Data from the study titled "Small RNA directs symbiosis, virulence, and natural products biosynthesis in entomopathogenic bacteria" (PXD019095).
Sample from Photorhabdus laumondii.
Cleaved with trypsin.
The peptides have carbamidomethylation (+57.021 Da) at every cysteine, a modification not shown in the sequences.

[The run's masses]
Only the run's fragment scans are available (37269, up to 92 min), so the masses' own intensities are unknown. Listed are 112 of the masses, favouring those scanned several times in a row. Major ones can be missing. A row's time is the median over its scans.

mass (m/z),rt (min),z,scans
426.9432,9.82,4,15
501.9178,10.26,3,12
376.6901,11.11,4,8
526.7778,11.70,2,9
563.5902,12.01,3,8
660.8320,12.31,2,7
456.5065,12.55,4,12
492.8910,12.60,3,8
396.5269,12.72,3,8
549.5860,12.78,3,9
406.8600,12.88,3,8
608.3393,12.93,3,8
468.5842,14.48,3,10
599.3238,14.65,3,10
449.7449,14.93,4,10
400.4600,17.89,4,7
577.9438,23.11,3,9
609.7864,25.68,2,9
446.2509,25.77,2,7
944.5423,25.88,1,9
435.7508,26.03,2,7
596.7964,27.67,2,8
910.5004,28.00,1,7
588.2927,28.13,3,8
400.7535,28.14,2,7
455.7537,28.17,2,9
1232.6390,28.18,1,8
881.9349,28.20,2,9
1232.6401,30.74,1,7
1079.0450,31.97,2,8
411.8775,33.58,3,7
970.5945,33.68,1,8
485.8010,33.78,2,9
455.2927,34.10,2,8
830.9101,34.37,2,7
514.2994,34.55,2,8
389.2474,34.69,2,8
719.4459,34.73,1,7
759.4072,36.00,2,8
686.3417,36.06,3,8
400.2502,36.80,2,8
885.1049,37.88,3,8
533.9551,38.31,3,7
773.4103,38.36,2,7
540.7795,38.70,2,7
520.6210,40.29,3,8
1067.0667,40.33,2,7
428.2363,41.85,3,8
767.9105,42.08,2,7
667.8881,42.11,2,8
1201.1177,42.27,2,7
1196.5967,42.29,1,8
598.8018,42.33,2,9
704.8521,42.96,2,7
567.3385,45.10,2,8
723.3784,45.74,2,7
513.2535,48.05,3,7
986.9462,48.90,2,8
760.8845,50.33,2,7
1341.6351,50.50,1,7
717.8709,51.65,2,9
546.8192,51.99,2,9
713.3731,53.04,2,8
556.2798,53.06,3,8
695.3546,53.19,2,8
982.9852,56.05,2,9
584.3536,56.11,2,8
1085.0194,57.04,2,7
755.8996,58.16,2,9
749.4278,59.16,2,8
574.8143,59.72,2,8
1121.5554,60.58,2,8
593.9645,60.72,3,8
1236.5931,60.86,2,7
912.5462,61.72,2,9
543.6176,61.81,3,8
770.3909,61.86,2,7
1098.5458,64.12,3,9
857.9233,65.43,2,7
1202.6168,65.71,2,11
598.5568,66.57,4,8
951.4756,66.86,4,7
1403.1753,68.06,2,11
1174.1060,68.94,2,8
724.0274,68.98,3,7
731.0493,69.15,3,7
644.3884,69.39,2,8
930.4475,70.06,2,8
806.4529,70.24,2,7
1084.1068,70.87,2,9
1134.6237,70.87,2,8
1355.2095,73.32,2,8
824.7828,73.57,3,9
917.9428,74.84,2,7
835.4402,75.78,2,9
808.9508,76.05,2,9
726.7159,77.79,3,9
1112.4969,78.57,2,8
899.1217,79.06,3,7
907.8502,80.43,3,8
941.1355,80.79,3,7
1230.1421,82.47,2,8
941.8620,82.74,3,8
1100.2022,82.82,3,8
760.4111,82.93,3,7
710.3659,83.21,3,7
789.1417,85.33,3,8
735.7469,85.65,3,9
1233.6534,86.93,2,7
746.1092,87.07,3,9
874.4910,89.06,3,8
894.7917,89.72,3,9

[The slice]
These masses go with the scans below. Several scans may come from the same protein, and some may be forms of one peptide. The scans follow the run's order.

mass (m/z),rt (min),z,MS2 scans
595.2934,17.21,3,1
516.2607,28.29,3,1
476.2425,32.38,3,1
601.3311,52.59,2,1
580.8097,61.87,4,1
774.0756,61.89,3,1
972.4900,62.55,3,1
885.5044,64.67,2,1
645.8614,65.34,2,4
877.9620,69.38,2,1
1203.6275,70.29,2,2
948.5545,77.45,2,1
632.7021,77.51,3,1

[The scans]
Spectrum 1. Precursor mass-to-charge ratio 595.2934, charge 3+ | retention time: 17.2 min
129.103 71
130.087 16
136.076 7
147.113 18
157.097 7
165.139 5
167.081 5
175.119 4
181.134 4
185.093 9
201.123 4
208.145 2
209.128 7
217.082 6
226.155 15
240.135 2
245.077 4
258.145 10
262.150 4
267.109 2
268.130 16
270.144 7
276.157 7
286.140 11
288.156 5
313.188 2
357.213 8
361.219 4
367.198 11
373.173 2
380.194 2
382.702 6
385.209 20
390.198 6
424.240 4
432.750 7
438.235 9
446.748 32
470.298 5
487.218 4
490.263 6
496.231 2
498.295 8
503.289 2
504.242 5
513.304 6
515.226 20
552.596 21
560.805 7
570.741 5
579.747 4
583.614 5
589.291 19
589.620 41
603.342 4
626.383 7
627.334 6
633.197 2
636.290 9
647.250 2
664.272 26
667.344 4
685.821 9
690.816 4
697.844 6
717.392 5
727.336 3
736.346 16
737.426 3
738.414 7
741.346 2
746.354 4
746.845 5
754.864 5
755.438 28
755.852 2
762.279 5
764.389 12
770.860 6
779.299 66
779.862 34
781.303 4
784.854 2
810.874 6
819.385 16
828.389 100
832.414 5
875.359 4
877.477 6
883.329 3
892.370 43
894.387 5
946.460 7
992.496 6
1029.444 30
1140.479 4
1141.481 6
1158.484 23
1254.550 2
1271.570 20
Fragment annotation: y1-H2O (129.103); y1-NH3 (130.087); y1 (147.113); b3^2 (157.097); internal-PS-H2O (167.081); internal-PS (185.093); internal-TV (201.123); b2-H2O (208.145); b2-NH3 (209.128); b2 (226.155); y2-H2O (258.145); internal-EH (267.109); internal-PST-H2O (268.130); internal-STV-H2O (270.144); y2 (276.157); internal-PST (286.140); internal-STV (288.156); b3 (313.188); y3-NH3 (373.173); internal-IEH (380.194); internal-PSTV (385.209); y3 (390.198); b8-NH3^2 (438.235); b8^2 (446.748); y4-NH3 (487.218); internal-PSTVI (498.295); b9^2 (503.289); y4 (504.242); b5 (513.304); y8^2 (515.226); y14^3 (552.596); b10^2 (560.805); y9-H2O^2 (570.741); y9^2 (579.747); p-H2O^3 (589.291); p-NH3^3 (589.620); b6 (626.383); internal-PSTVIE (627.334); y10^2 (636.290); y5-NH3 (647.250); y5 (664.272); y11^2 (685.821); b12^2 (697.844); y12-H2O^2 (727.336); y12^2 (736.346); b7-H2O (737.426); b13-NH3^2 (746.354); b13-NH3^2 iso1 (746.845); b13^2 (754.864); y6-NH3 (762.279); y13-H2O^2 (770.860); y6 (779.299); y13^2 (779.862); b14-NH3^2 (810.874); b14^2 (819.385); y14^2 (828.389); y7-NH3 (875.359); y8 (1029.444); y9-H2O (1140.479); y9-H2O iso1 (1141.481); y9 (1158.484); y10-NH3 (1254.550); y10 (1271.570)
Ranked matches: {"KPSTVIEHIDCNNEK": "near certain, 99%"}
Source protein: Dihydroorotase (pyrC, Q7N5W0)
Further peaks fit a co-eluting peptide: DENDNLEVSR (2+, m/z 595.77): y1 (175.119); b2 (245.077); y2 (262.150); y3 (361.219); y4 (490.263); y5 (603.342); y6 (717.392); y7 (832.414); y8 (946.460)

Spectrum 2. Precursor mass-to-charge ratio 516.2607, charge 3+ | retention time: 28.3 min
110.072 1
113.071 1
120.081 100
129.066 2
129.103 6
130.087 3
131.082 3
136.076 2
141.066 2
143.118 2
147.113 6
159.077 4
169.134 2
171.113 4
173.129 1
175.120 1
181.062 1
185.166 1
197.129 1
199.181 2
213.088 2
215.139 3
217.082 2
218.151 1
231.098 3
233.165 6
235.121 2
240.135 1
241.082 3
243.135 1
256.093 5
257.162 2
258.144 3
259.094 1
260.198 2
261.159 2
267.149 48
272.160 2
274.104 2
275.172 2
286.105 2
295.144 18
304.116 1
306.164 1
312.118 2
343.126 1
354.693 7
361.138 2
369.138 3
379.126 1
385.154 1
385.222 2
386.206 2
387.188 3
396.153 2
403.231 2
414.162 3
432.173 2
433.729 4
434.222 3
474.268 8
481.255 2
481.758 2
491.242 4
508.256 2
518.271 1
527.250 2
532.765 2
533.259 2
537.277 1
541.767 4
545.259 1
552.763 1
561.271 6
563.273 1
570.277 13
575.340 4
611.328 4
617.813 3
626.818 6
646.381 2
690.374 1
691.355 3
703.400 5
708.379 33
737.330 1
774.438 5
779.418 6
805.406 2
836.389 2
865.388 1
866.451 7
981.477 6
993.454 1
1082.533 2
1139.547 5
Fragment annotation: H immonium (110.072); F immonium (120.081); y1-H2O (129.103); y1-NH3 (130.087); internal-GT-CO (131.082); internal-GT-H2O (141.066); internal-LG-CO (143.118); y1 (147.113); internal-GT (159.077); internal-LG (171.113); internal-TD (217.082); internal-FL-CO (233.165); internal-PH (235.121); internal-GTD-H2O (256.093); y2-H2O (257.162); y2-NH3 (258.144); internal-FL (261.159); a2 (267.149); internal-LGT (272.160); internal-GTD (274.104); y2 (275.172); internal-TDS-H2O (286.105); b2 (295.144); internal-TDS (304.116); y5^2 (306.164); y6^2 (354.693); internal-GTDS (361.138); y3-H2O (385.222); y3-NH3 (386.206); internal-LGTD (387.188); y3 (403.231); y8^2 (433.729); internal-PHAQ (434.222); y4 (474.268); y9^2 (491.242); y10-H2O^2 (532.765); y10-H2O^2 iso1 (533.259); y10^2 (541.767); y11-H2O^2 (561.271); y11^2 (570.277); y5 (611.328); y12-H2O^2 (617.813); y12^2 (626.818); y6-NH3 (691.355); y6 (708.379); y7 (779.418); y8 (866.451); y9 (981.477); y10 (1082.533); y11 (1139.547)
Ranked matches: {"FFLGTDSAPHAQQK": "near certain, 99%"}
Source protein: Dihydroorotase (pyrC, Q7N5W0)

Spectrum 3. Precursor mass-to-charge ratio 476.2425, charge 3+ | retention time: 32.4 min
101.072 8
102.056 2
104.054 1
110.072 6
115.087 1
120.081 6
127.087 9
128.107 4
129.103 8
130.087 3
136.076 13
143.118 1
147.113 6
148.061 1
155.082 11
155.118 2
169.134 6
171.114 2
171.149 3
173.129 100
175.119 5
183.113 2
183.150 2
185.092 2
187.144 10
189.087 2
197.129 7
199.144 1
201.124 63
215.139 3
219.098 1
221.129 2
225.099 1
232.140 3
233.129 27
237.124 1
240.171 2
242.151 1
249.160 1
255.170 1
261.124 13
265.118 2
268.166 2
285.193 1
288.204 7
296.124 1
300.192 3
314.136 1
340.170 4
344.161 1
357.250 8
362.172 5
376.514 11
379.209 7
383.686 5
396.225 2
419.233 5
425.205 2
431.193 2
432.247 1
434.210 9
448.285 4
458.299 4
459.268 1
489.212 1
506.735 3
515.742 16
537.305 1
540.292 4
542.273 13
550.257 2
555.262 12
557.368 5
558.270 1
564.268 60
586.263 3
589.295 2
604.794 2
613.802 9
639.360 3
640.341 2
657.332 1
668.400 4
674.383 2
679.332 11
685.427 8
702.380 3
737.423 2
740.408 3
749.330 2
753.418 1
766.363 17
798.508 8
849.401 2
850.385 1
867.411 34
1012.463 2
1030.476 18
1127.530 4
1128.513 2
Fragment annotation: H immonium (110.072); F immonium (120.081); Y immonium (136.076); internal-VP-CO (169.134); internal-VV-CO (171.149); a2 (173.129); y1 (175.119); b2-H2O (183.113); internal-TS (189.087); internal-VP (197.129); internal-VV (199.144); b2 (201.124); internal-SH (225.099); y2 (232.140); internal-PY-CO (233.129); internal-YT-CO (237.124); internal-PY (261.124); internal-YT (265.118); b3 (300.192); y5^2 (340.170); internal-PYT-H2O (344.161); internal-PYT (362.172); y9^3 (376.514); y3 (379.209); y6^2 (383.686); y7-H2O^2 (425.205); y7^2 (434.210); internal-VVPY (459.268); internal-YTSH (489.212); y8-H2O^2 (506.735); y8^2 (515.742); y4 (542.273); y9-H2O^2 (555.262); y9^2 (564.268); internal-PYTSH (586.263); y10-H2O^2 (604.794); y10^2 (613.802); y5 (679.332); y6-NH3 (749.330); y6 (766.363); y7-H2O (849.401); y7-NH3 (850.385); y7 (867.411); y8-H2O (1012.463); y8 (1030.476); y9 (1127.530)
Ranked matches: {"TVVPYTSHYFGR": "near certain, 99%"}
Source protein: Dihydroorotase (pyrC, Q7N5W0)

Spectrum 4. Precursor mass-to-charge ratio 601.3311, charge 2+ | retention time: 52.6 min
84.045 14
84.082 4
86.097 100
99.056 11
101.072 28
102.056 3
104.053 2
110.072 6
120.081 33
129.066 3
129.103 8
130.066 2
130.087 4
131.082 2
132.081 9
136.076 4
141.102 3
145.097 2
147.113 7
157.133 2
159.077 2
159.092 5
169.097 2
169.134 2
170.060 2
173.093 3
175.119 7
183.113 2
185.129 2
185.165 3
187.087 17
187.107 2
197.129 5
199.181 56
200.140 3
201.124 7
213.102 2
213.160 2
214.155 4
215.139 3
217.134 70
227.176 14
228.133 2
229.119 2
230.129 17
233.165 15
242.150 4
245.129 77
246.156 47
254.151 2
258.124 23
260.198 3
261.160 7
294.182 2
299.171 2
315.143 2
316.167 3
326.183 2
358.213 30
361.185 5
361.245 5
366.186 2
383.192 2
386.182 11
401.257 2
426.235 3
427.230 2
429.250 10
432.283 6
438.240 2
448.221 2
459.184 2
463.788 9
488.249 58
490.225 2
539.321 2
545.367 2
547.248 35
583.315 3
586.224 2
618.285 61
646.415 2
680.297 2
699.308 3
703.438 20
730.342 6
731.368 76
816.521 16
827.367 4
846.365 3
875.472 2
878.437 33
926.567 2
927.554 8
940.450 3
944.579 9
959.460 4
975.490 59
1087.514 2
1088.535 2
Fragment annotation: E-H2O immonium (84.045); L/I immonium (86.097); internal-AG-CO (101.072); E immonium (102.056); F immonium (120.081); internal-AG (129.066); internal-LA-CO (157.133); y1 (175.119); internal-LA (185.129); a2 (199.181); internal-PF-CO (217.134); b2 (227.176); internal-FL-CO (233.165); internal-LAG (242.150); internal-PF (245.129); y2 (246.156); internal-FL (261.160); internal-IPF (358.213); y3 (361.185); y7^2 (366.186); internal-PFLA (429.250); y9^2 (488.249); y4 (490.225); y5 (547.248); y6 (618.285); y7 (731.368); y8 (878.437); y9 (975.490)
Ranked matches: {"LIPFLAGEDAR": "near certain, 99%"}
Source protein: Dihydroorotase (pyrC, Q7N5W0)
Further peaks fit a co-eluting peptide: AWQIGTIATLK (2+, m/z 601.35): y1 (147.113); b2 (258.124); y2 (260.198); y3 (361.245); b3 (386.182); y4 (432.283); y5 (545.367); y6 (646.415); y7 (703.438); y8 (816.521); y9 (944.579)

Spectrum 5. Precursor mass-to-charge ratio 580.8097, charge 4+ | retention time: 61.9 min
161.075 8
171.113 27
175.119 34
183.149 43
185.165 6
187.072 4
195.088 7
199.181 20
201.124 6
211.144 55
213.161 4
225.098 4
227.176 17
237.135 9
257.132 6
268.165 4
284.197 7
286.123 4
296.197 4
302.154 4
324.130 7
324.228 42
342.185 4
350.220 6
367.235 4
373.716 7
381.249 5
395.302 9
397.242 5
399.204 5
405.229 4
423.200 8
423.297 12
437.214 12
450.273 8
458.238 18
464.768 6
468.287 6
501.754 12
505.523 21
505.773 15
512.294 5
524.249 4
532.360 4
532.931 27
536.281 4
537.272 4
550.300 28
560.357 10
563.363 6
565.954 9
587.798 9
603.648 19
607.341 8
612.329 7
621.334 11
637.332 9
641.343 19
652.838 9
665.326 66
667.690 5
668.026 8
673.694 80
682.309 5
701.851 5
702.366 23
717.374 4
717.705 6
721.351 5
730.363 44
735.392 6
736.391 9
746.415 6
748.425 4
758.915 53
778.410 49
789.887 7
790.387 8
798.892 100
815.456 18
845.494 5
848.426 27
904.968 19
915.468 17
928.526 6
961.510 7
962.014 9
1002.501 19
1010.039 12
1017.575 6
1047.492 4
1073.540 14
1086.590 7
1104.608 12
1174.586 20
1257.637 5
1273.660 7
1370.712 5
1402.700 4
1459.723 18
Fragment annotation: b2 (171.113); y1 (175.119); internal-PL-CO (183.149); internal-LV-CO (185.165); internal-GE (187.072); internal-HG (195.088); internal-LL-CO (199.181); internal-VT (201.124); internal-PL (211.144); internal-LV (213.161); internal-SH (225.098); internal-LL (227.176); internal-VH (237.135); internal-GMP (286.123); b3 (302.154); internal-HGE (324.130); internal-PLL (324.228); internal-MPL (342.185); internal-LVH (350.220); b4 (399.204); internal-VHGE (423.200); internal-PLLV (423.297); y3 (437.214); y7^2 (458.238); y8^2 (501.754); y18^4 (505.523); y18^4 iso1 (505.773); b5 (512.294); y14^3 (532.931); y9^2 (537.272); y4 (550.300); internal-PLLVH (560.357); y15^3 (565.954); y10^2 (587.798); y16^3 (603.648); y11^2 (637.332); y17^3 (641.343); y5 (665.326); y18^3 (673.694); y12^2 (701.851); y19^3 (717.374); y19^3 iso1 (717.705); y13-H2O^2 (721.351); y13^2 (730.363); y6 (778.410); y14-H2O^2 (789.887); y14-NH3^2 (790.387); y14^2 (798.892); y15^2 (848.426); y16^2 (904.968); y7 (915.468); y17^2 (961.510); y17^2 iso1 (962.014); y8 (1002.501); y18^2 (1010.039); y9 (1073.540); y10 (1174.586); y11 (1273.660); y12 (1402.700); y13 (1459.723)
Ranked matches: {"LGMPLLVHGEVTASHIDIFDR": "near certain, 99%"}
Source protein: Dihydroorotase (pyrC, Q7N5W0)

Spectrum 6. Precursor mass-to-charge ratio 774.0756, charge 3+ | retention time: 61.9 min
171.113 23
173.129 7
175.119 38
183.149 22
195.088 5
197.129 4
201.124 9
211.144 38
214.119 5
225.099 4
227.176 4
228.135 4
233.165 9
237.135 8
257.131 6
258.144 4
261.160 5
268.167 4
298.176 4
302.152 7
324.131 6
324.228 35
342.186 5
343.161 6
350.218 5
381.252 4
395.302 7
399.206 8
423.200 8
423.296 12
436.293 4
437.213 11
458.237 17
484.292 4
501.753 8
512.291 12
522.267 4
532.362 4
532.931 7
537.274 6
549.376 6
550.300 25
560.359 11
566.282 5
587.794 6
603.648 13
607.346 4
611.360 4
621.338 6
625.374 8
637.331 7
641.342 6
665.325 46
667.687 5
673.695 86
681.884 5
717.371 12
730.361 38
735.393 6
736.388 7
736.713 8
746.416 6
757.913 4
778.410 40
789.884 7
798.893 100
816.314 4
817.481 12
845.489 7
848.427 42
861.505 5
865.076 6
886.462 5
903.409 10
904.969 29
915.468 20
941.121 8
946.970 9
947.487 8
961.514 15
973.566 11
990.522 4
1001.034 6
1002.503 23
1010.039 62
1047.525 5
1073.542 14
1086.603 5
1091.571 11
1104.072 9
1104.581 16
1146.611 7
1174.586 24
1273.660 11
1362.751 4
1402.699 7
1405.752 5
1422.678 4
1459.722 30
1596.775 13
The same neutral mass as scan 5, in a different charge state and at about the same time. Recurring here: scan 5's y13^2, y14^2, y15^2, y16^2, y17^2, y18^2, y18^3 and y19^3.
Fragment annotation: b2 (171.113); internal-VT-CO (173.129); y1 (175.119); internal-PL-CO (183.149); internal-HG (195.088); internal-VT (201.124); internal-PL (211.144); internal-SH (225.099); internal-LL (227.176); internal-IF-CO (233.165); internal-VH (237.135); internal-IF (261.160); b3 (302.152); internal-HGE (324.131); internal-PLL (324.228); internal-MPL (342.186); internal-LVH (350.218); b4 (399.206); internal-VHGE (423.200); internal-PLLV (423.296); y3 (437.213); y7^2 (458.237); a5 (484.292); y8^2 (501.753); b5 (512.291); y9^2 (537.274); y4 (550.300); internal-PLLVH (560.359); y10^2 (587.794); b6 (625.374); y11^2 (637.331); y5 (665.325); y18^3 (673.695); y19^3 (717.371); y13^2 (730.361); y20^3 (736.388); y20^3 iso1 (736.713); y6 (778.410); y14-H2O^2 (789.884); y14^2 (798.893); y15^2 (848.427); b8 (861.505); y16^2 (904.969); y7 (915.468); y17^2 (961.514); y18-H2O^2 (1001.034); y8 (1002.503); y18^2 (1010.039); y9 (1073.542); y20^2 (1104.072); y20^2 iso1 (1104.581); y10 (1174.586); y11 (1273.660); y12 (1402.699); b14 (1405.752); y13 (1459.722); y14 (1596.775)
Ranked matches: {"LGMPLLVHGEVTASHIDIFDR": "near certain, 99%"}
Source protein: Dihydroorotase (pyrC, Q7N5W0)

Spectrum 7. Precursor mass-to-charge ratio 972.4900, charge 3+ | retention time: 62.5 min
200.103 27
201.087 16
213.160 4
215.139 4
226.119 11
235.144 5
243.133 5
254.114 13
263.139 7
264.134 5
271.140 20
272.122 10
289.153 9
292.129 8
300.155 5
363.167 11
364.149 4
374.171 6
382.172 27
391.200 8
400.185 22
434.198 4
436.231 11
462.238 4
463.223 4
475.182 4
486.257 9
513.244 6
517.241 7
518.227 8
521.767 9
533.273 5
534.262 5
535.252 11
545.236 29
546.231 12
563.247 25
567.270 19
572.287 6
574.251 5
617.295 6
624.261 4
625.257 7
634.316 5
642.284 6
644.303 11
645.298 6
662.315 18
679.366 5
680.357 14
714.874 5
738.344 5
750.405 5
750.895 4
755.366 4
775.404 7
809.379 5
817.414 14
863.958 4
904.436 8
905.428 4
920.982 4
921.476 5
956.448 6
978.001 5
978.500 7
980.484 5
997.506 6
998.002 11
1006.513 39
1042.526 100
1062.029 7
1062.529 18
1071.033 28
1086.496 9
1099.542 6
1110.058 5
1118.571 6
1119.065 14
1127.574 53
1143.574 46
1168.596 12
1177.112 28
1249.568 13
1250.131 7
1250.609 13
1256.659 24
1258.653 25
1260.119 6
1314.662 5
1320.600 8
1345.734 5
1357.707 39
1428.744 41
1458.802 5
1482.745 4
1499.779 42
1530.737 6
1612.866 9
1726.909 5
Fragment annotation: internal-AQ (200.103); b2 (201.087); internal-VL (213.160); internal-TL (215.139); internal-PQ (226.119); internal-YV-CO (235.144); internal-LE (243.133); b3-H2O (254.114); internal-YV (263.139); internal-QY-CO (264.134); internal-AAQ (271.140); b3 (272.122); internal-QY (292.129); internal-LEG (300.155); internal-AQY (363.167); b4-H2O (382.172); internal-QYV (391.200); b4 (400.185); internal-AAQY (434.198); y3 (436.231); internal-AQYV (462.238); y8^2 (521.767); a5 (535.252); b5-H2O (545.236); b5-H2O iso1 (546.231); b5 (563.247); y4 (567.270); y9^2 (572.287); a6 (634.316); b6-H2O (644.303); b6-H2O iso1 (645.298); b6 (662.315); y5 (680.357); y12^2 (714.874); b7 (775.404); y6 (817.414); y15^2 (863.958); b8 (904.436); b8 iso1 (905.428); y16^2 (920.982); y16^2 iso1 (921.476); y17^2 (978.001); y17^2 iso1 (978.500); y18-H2O^2 (997.506); y18-NH3^2 (998.002); y18^2 (1006.513); y8 (1042.526); y19-H2O^2 (1062.029); y19-NH3^2 (1062.529); y19^2 (1071.033); y20-NH3^2 (1119.065); y20^2 (1127.574); y9 (1143.574); y21-NH3^2 (1168.596); y21^2 (1177.112); y22-NH3^2 (1250.131); y10 (1256.659); y11 (1357.707); y12 (1428.744); y13-NH3 (1482.745); y13 (1499.779); y14 (1612.866); y15 (1726.909)
Ranked matches: {"EAAQYVLEGNNNLAATLTPQHLMFNR": "near certain, 99%"}
Source protein: Dihydroorotase (pyrC, Q7N5W0)

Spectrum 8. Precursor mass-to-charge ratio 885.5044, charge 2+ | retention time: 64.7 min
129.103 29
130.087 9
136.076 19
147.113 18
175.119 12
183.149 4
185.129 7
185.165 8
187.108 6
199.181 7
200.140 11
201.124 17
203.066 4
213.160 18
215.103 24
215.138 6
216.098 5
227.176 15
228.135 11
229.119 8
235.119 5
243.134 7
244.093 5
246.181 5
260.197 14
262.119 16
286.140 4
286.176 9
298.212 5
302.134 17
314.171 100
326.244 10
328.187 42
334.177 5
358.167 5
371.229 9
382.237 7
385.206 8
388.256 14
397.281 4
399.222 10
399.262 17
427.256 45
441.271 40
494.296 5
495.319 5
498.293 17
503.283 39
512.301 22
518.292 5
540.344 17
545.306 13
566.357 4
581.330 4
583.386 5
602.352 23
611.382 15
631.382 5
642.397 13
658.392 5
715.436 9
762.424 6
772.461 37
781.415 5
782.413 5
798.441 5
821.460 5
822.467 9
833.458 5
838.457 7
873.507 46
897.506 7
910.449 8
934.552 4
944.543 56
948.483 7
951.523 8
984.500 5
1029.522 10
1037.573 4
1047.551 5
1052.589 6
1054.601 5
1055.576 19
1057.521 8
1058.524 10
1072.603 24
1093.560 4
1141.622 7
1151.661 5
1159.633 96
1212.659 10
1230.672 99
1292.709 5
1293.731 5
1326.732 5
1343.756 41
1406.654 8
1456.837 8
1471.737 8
Fragment annotation: y1-H2O (129.103); y1-NH3 (130.087); y1 (147.113); internal-LA (185.129); internal-VL-CO (185.165); a2 (187.108); internal-LL-CO (199.181); internal-VL (213.160); b2 (215.103); internal-SQ (216.098); internal-LL (227.176); internal-DQ (244.093); y2 (260.197); a3 (286.176); internal-LLA (298.212); b3 (314.171); internal-VLL (326.244); internal-DVL (328.187); internal-ASQA (358.167); y3-NH3 (371.229); internal-GLVD (385.206); y3 (388.256); internal-VLLA (397.281); a4 (399.262); b4 (427.256); internal-DVLL (441.271); y4 (503.283); b5 (540.344); a6 (583.386); y5 (602.352); b6 (611.382); y6 (715.436); y7 (772.461); y8 (873.507); b9 (897.506); y9 (944.543); b11-H2O (1037.573); y10-H2O (1054.601); b11 (1055.576); y10 (1072.603); y11-H2O (1141.622); y11 (1159.633); y12-H2O (1212.659); y12 (1230.672); y13-NH3 (1326.732); y13 (1343.756); y14 (1456.837)
Ranked matches: {"VDVLLASQATGLVDQLK": "near certain, 99%"}
Source protein: Pyoverdin chromophore biosynthetic protein pvcC (GPY51_07770, A0A6L9JLZ6)

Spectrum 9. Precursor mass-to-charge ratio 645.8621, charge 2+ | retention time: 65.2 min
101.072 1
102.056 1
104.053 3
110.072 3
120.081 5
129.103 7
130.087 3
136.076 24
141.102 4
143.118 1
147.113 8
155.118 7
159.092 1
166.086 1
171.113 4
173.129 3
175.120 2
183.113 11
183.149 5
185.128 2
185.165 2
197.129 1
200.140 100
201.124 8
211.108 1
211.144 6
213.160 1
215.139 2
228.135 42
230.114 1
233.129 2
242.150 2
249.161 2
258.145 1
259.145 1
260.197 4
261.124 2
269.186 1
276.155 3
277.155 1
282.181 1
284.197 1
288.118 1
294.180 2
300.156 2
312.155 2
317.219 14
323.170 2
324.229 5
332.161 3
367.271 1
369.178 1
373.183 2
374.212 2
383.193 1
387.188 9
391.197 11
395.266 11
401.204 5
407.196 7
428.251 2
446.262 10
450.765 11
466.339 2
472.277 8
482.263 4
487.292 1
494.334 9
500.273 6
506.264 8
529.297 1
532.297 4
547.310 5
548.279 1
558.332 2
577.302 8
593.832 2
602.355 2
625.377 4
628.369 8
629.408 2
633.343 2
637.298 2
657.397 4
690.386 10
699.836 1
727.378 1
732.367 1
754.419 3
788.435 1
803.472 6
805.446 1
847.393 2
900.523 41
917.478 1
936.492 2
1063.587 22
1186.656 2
Fragment annotation: E immonium (102.056); M immonium (104.053); y1-H2O (129.103); y1-NH3 (130.087); Y immonium (136.076); internal-AV-CO (143.118); y1 (147.113); internal-AV (171.113); internal-PL-CO (183.149); internal-LA (185.128); a2 (200.140); b2-NH3 (211.108); internal-PL (211.144); b2 (228.135); internal-YP-CO (233.129); internal-IY-CO (249.161); y2-H2O (258.145); internal-YP (261.124); y2 (276.155); internal-IY (277.155); internal-LAV (284.197); internal-PLL (324.229); b3-H2O (373.183); internal-IYP (374.212); b3 (391.197); internal-PLLA (395.266); y3 (407.196); y8^2 (450.765); internal-IYPL (487.292); internal-PLLAV (494.334); y4 (506.264); y9^2 (532.297); y5 (577.302); internal-PLLAVM (625.377); y6 (690.386); y7 (803.472); y8 (900.523); y9 (1063.587)
Ranked matches: {"NIYPLLAVMEK": "near certain, 99%"}
Source protein: Dihydroorotase (pyrC, Q7N5W0)

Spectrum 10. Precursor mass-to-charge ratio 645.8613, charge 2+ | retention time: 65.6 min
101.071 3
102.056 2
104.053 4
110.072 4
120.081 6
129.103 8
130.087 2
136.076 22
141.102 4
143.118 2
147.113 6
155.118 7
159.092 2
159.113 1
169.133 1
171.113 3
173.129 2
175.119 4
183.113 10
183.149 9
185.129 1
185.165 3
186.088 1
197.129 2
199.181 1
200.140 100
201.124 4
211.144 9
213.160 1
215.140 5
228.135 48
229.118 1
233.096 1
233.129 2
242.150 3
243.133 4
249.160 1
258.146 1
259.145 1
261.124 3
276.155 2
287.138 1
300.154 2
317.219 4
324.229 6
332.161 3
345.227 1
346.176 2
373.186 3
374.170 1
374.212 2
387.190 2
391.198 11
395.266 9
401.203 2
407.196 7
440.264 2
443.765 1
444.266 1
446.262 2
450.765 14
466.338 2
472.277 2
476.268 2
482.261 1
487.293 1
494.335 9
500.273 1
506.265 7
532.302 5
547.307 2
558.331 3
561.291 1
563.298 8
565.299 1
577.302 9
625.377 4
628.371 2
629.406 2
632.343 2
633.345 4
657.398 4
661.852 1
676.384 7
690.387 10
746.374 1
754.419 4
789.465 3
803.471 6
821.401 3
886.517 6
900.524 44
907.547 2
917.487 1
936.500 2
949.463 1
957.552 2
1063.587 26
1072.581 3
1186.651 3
The same precursor as scan 9 and at about the same time. The peaks in common include scan 9's y4, y5, y6, y7, y8, y8^2, y9 and y9^2.
Fragment annotation: E immonium (102.056); M immonium (104.053); y1-H2O (129.103); y1-NH3 (130.087); Y immonium (136.076); internal-AV-CO (143.118); y1 (147.113); internal-AV (171.113); internal-PL-CO (183.149); internal-LA (185.129); a2 (200.140); internal-PL (211.144); b2 (228.135); internal-YP-CO (233.129); y2-H2O (258.146); internal-YP (261.124); y2 (276.155); internal-PLL (324.229); b3-H2O (373.186); b3-NH3 (374.170); internal-IYP (374.212); b3 (391.198); internal-PLLA (395.266); y3 (407.196); y8^2 (450.765); internal-IYPL (487.293); internal-PLLAV (494.335); y4 (506.265); y9^2 (532.302); y5 (577.302); internal-PLLAVM (625.377); y6 (690.387); y7 (803.471); y8 (900.524); y9 (1063.587)
Ranked matches: {"NIYPLLAVMEK": "near certain, 99%"}
Source protein: Dihydroorotase (pyrC, Q7N5W0)

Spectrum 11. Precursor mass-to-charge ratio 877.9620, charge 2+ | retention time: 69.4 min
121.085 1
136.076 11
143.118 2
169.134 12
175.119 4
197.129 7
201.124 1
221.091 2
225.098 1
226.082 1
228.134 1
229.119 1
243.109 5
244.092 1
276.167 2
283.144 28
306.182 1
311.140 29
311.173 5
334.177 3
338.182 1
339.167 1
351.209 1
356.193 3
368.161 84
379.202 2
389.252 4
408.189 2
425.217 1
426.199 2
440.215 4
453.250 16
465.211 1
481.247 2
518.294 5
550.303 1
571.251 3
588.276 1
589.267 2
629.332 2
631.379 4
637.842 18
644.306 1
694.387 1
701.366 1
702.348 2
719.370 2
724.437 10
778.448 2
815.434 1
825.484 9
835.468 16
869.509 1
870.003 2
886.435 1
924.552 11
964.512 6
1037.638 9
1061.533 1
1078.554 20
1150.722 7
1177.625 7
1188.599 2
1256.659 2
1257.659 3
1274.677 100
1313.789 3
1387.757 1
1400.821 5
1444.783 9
Fragment annotation: Y immonium (136.076); internal-PV-CO (169.134); y1 (175.119); internal-PV (197.129); internal-YG (221.091); internal-NE-H2O (226.082); internal-NE (244.092); y2 (276.167); a2 (283.144); b2 (311.140); internal-PVN (311.173); internal-YGL (334.177); b3 (368.161); y3 (389.252); internal-PVNE (440.215); a4 (453.250); b4 (481.247); y4 (518.294); y11-NH3^2 (629.332); y5 (631.379); y11^2 (637.842); internal-PVNEGF (644.306); y12^2 (694.387); y6 (778.448); y7 (835.468); y8 (964.512); y9-NH3 (1061.533); y9 (1078.554); y10 (1177.625); y11-H2O (1256.659); y11-NH3 (1257.659); y11 (1274.677); y12 (1387.757); y13 (1444.783)
Ranked matches: {"FYGLPVNEGFIELTR": "near certain, 99%"}
Source protein: Dihydroorotase (pyrC, Q7N5W0)
Further peaks fit a co-eluting peptide: QNISYLIVTPPLLER (2+, m/z 878.51): b2 (243.109); b3 (356.193); b6 (719.370); y6 (724.437); y7 (825.484); y8 (924.552); y9 (1037.638); y10 (1150.722); y11 (1313.789); y12 (1400.821)

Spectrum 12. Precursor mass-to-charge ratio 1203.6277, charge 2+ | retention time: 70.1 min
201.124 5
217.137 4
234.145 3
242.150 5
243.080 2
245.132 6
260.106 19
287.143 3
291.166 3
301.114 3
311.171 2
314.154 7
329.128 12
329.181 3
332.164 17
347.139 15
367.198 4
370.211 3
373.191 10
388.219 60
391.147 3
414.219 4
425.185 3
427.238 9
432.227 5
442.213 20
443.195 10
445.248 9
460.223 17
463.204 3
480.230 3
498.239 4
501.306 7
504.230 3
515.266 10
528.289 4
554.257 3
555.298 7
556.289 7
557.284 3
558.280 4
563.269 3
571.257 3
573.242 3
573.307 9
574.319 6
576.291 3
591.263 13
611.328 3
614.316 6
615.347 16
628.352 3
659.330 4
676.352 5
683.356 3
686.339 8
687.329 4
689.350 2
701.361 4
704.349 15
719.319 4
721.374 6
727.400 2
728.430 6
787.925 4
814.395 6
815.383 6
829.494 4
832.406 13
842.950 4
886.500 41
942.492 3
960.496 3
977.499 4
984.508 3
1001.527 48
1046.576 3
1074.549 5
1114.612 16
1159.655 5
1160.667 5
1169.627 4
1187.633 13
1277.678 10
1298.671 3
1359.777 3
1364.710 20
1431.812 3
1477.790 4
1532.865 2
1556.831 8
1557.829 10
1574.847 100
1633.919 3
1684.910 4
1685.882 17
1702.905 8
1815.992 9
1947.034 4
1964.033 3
Fragment annotation: no assignments
Ranked matches: no reliable match

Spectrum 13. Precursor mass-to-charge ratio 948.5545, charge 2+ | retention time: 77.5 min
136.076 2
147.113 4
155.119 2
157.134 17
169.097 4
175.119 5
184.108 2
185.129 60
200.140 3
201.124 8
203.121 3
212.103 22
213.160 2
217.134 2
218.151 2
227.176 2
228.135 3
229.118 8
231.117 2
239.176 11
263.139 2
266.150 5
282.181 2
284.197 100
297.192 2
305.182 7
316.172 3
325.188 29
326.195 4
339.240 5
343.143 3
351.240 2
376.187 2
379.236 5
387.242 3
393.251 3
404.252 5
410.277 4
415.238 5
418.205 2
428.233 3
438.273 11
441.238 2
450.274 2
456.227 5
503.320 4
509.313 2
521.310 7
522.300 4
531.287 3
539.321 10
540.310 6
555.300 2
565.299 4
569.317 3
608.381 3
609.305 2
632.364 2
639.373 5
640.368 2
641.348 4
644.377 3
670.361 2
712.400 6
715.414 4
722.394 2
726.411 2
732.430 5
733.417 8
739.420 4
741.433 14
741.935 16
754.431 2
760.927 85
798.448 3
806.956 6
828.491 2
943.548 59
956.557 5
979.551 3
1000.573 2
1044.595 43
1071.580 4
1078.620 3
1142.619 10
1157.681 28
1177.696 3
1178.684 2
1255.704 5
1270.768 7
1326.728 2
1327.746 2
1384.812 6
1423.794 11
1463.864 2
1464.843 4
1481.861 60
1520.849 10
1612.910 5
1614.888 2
Fragment annotation: y1 (147.113); a2 (157.134); internal-PN-CO (184.108); b2 (185.129); y2-H2O (200.140); y2-NH3 (201.124); internal-VM-CO (203.121); internal-PN (212.103); internal-IV (213.160); y2 (218.151); internal-LL (227.176); internal-NL (228.135); internal-EV (229.118); internal-VM (231.117); b3 (284.197); y3 (305.182); internal-PNL (325.188); internal-PNL iso1 (326.195); internal-MPN (343.143); a4 (387.242); y4 (404.252); b4 (415.238); internal-PNLL (438.273); internal-PITE (441.238); internal-MPNL (456.227); y5 (503.320); internal-PNLLT (539.321); internal-PITEV (540.310); b6-NH3 (609.305); y6 (632.364); internal-PITEVV (639.373); internal-PITEVV iso1 (640.368); b7-NH3 (722.394); y14-H2O^2 (732.430); y7 (733.417); b7 (739.420); y14^2 (741.433); y14^2 iso1 (741.935); y15-NH3^2 (798.448); y15^2 (806.956); y8-H2O (828.491); y9 (943.548); y10 (1044.595); y11 (1157.681); y12 (1270.768); y13 (1384.812); y14-NH3 (1464.843); y14 (1481.861); y15 (1612.910)
Ranked matches: {"AIVMPNLLTPITEVVSAK": "very likely, 90%"}
Source protein: Dihydroorotase (pyrC, Q7N5W0)

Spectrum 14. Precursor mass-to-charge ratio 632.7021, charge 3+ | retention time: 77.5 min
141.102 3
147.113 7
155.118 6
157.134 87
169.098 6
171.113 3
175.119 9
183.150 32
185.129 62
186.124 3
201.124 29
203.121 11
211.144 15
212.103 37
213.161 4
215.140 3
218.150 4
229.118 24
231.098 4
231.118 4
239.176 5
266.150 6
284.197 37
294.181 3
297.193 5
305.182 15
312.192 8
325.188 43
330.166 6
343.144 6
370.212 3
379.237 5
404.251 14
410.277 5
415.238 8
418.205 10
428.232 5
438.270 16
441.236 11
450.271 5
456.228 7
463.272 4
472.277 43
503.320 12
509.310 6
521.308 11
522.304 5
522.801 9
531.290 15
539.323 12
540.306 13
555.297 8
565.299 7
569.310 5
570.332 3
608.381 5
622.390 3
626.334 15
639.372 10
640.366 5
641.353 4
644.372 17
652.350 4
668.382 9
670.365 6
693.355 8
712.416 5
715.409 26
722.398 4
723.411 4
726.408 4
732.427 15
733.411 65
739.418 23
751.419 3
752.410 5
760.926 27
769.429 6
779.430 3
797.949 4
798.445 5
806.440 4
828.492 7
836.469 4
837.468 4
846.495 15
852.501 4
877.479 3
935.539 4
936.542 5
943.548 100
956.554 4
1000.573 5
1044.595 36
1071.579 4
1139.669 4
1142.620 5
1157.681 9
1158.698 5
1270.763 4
Same neutral mass as scan 13, in a different charge state and at about the same time. The peaks in common include that scan's y3, y4, y5, y7, y9, y10, y11 and y12.
Fragment annotation: y1 (147.113); a2 (157.134); internal-PI-CO (183.150); b2 (185.129); y2-NH3 (201.124); internal-VM-CO (203.121); internal-PI (211.144); internal-PN (212.103); internal-IV (213.161); internal-LT (215.140); y2 (218.150); internal-EV (229.118); internal-TE (231.098); internal-VM (231.118); b3 (284.197); internal-LTP-H2O (294.181); y3 (305.182); internal-LTP (312.192); internal-PNL (325.188); internal-TEV (330.166); internal-MPN (343.144); y4 (404.251); b4 (415.238); internal-PNLL (438.270); internal-PITE (441.236); internal-MPNL (456.228); y9-H2O^2 (463.272); y9^2 (472.277); y5 (503.320); y10^2 (522.801); internal-PNLLT (539.323); internal-PITEV (540.306); y11-H2O^2 (570.332); b6 (626.334); internal-PITEVV (639.372); internal-PITEVV iso1 (640.366); b7-NH3 (722.398); y14-H2O^2 (732.427); y7 (733.411); b7 (739.418); y15-H2O^2 (797.949); y15-NH3^2 (798.445); y8 (846.495); b8 (852.501); b9-H2O (935.539); b9-H2O iso1 (936.542); y9 (943.548); y10 (1044.595); y11-H2O (1139.669); y11 (1157.681); y11 iso1 (1158.698); y12 (1270.763)
Ranked matches: {"AIVMPNLLTPITEVVSAK": "near certain, 99%"}
Source protein: Dihydroorotase (pyrC, Q7N5W0)

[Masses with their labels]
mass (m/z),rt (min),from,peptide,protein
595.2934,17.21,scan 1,KPSTVIEHIDCNNEK,pyrC
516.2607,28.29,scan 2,FFLGTDSAPHAQQK,pyrC
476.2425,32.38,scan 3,TVVPYTSHYFGR,pyrC
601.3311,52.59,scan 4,LIPFLAGEDAR,pyrC
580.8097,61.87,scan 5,LGMPLLVHGEVTASHIDIFDR,pyrC
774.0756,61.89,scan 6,LGMPLLVHGEVTASHIDIFDR,pyrC
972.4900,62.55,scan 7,EAAQYVLEGNNNLAATLTPQHLMFNR,pyrC
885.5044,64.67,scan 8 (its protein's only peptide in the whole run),VDVLLASQATGLVDQLK,Pyoverdin chromophore biosynthetic protein pvcC (A0A6L9JLZ6) (rests on one peptide)
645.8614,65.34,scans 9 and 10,NIYPLLAVMEK,pyrC
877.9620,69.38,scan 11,FYGLPVNEGFIELTR,pyrC
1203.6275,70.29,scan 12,not assigned,-
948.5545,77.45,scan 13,AIVMPNLLTPITEVVSAK,pyrC
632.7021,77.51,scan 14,AIVMPNLLTPITEVVSAK,pyrC

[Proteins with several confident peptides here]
- Scans 1, 2, 3, 4, 5, 6, 7, 9, 10, 11, 13 and 14: 9 peptides of Dihydroorotase (pyrC, Q7N5W0). These scans cover residues 28-57, 122-153, 183-208, 246-259 and 303-343 of its 350 residues.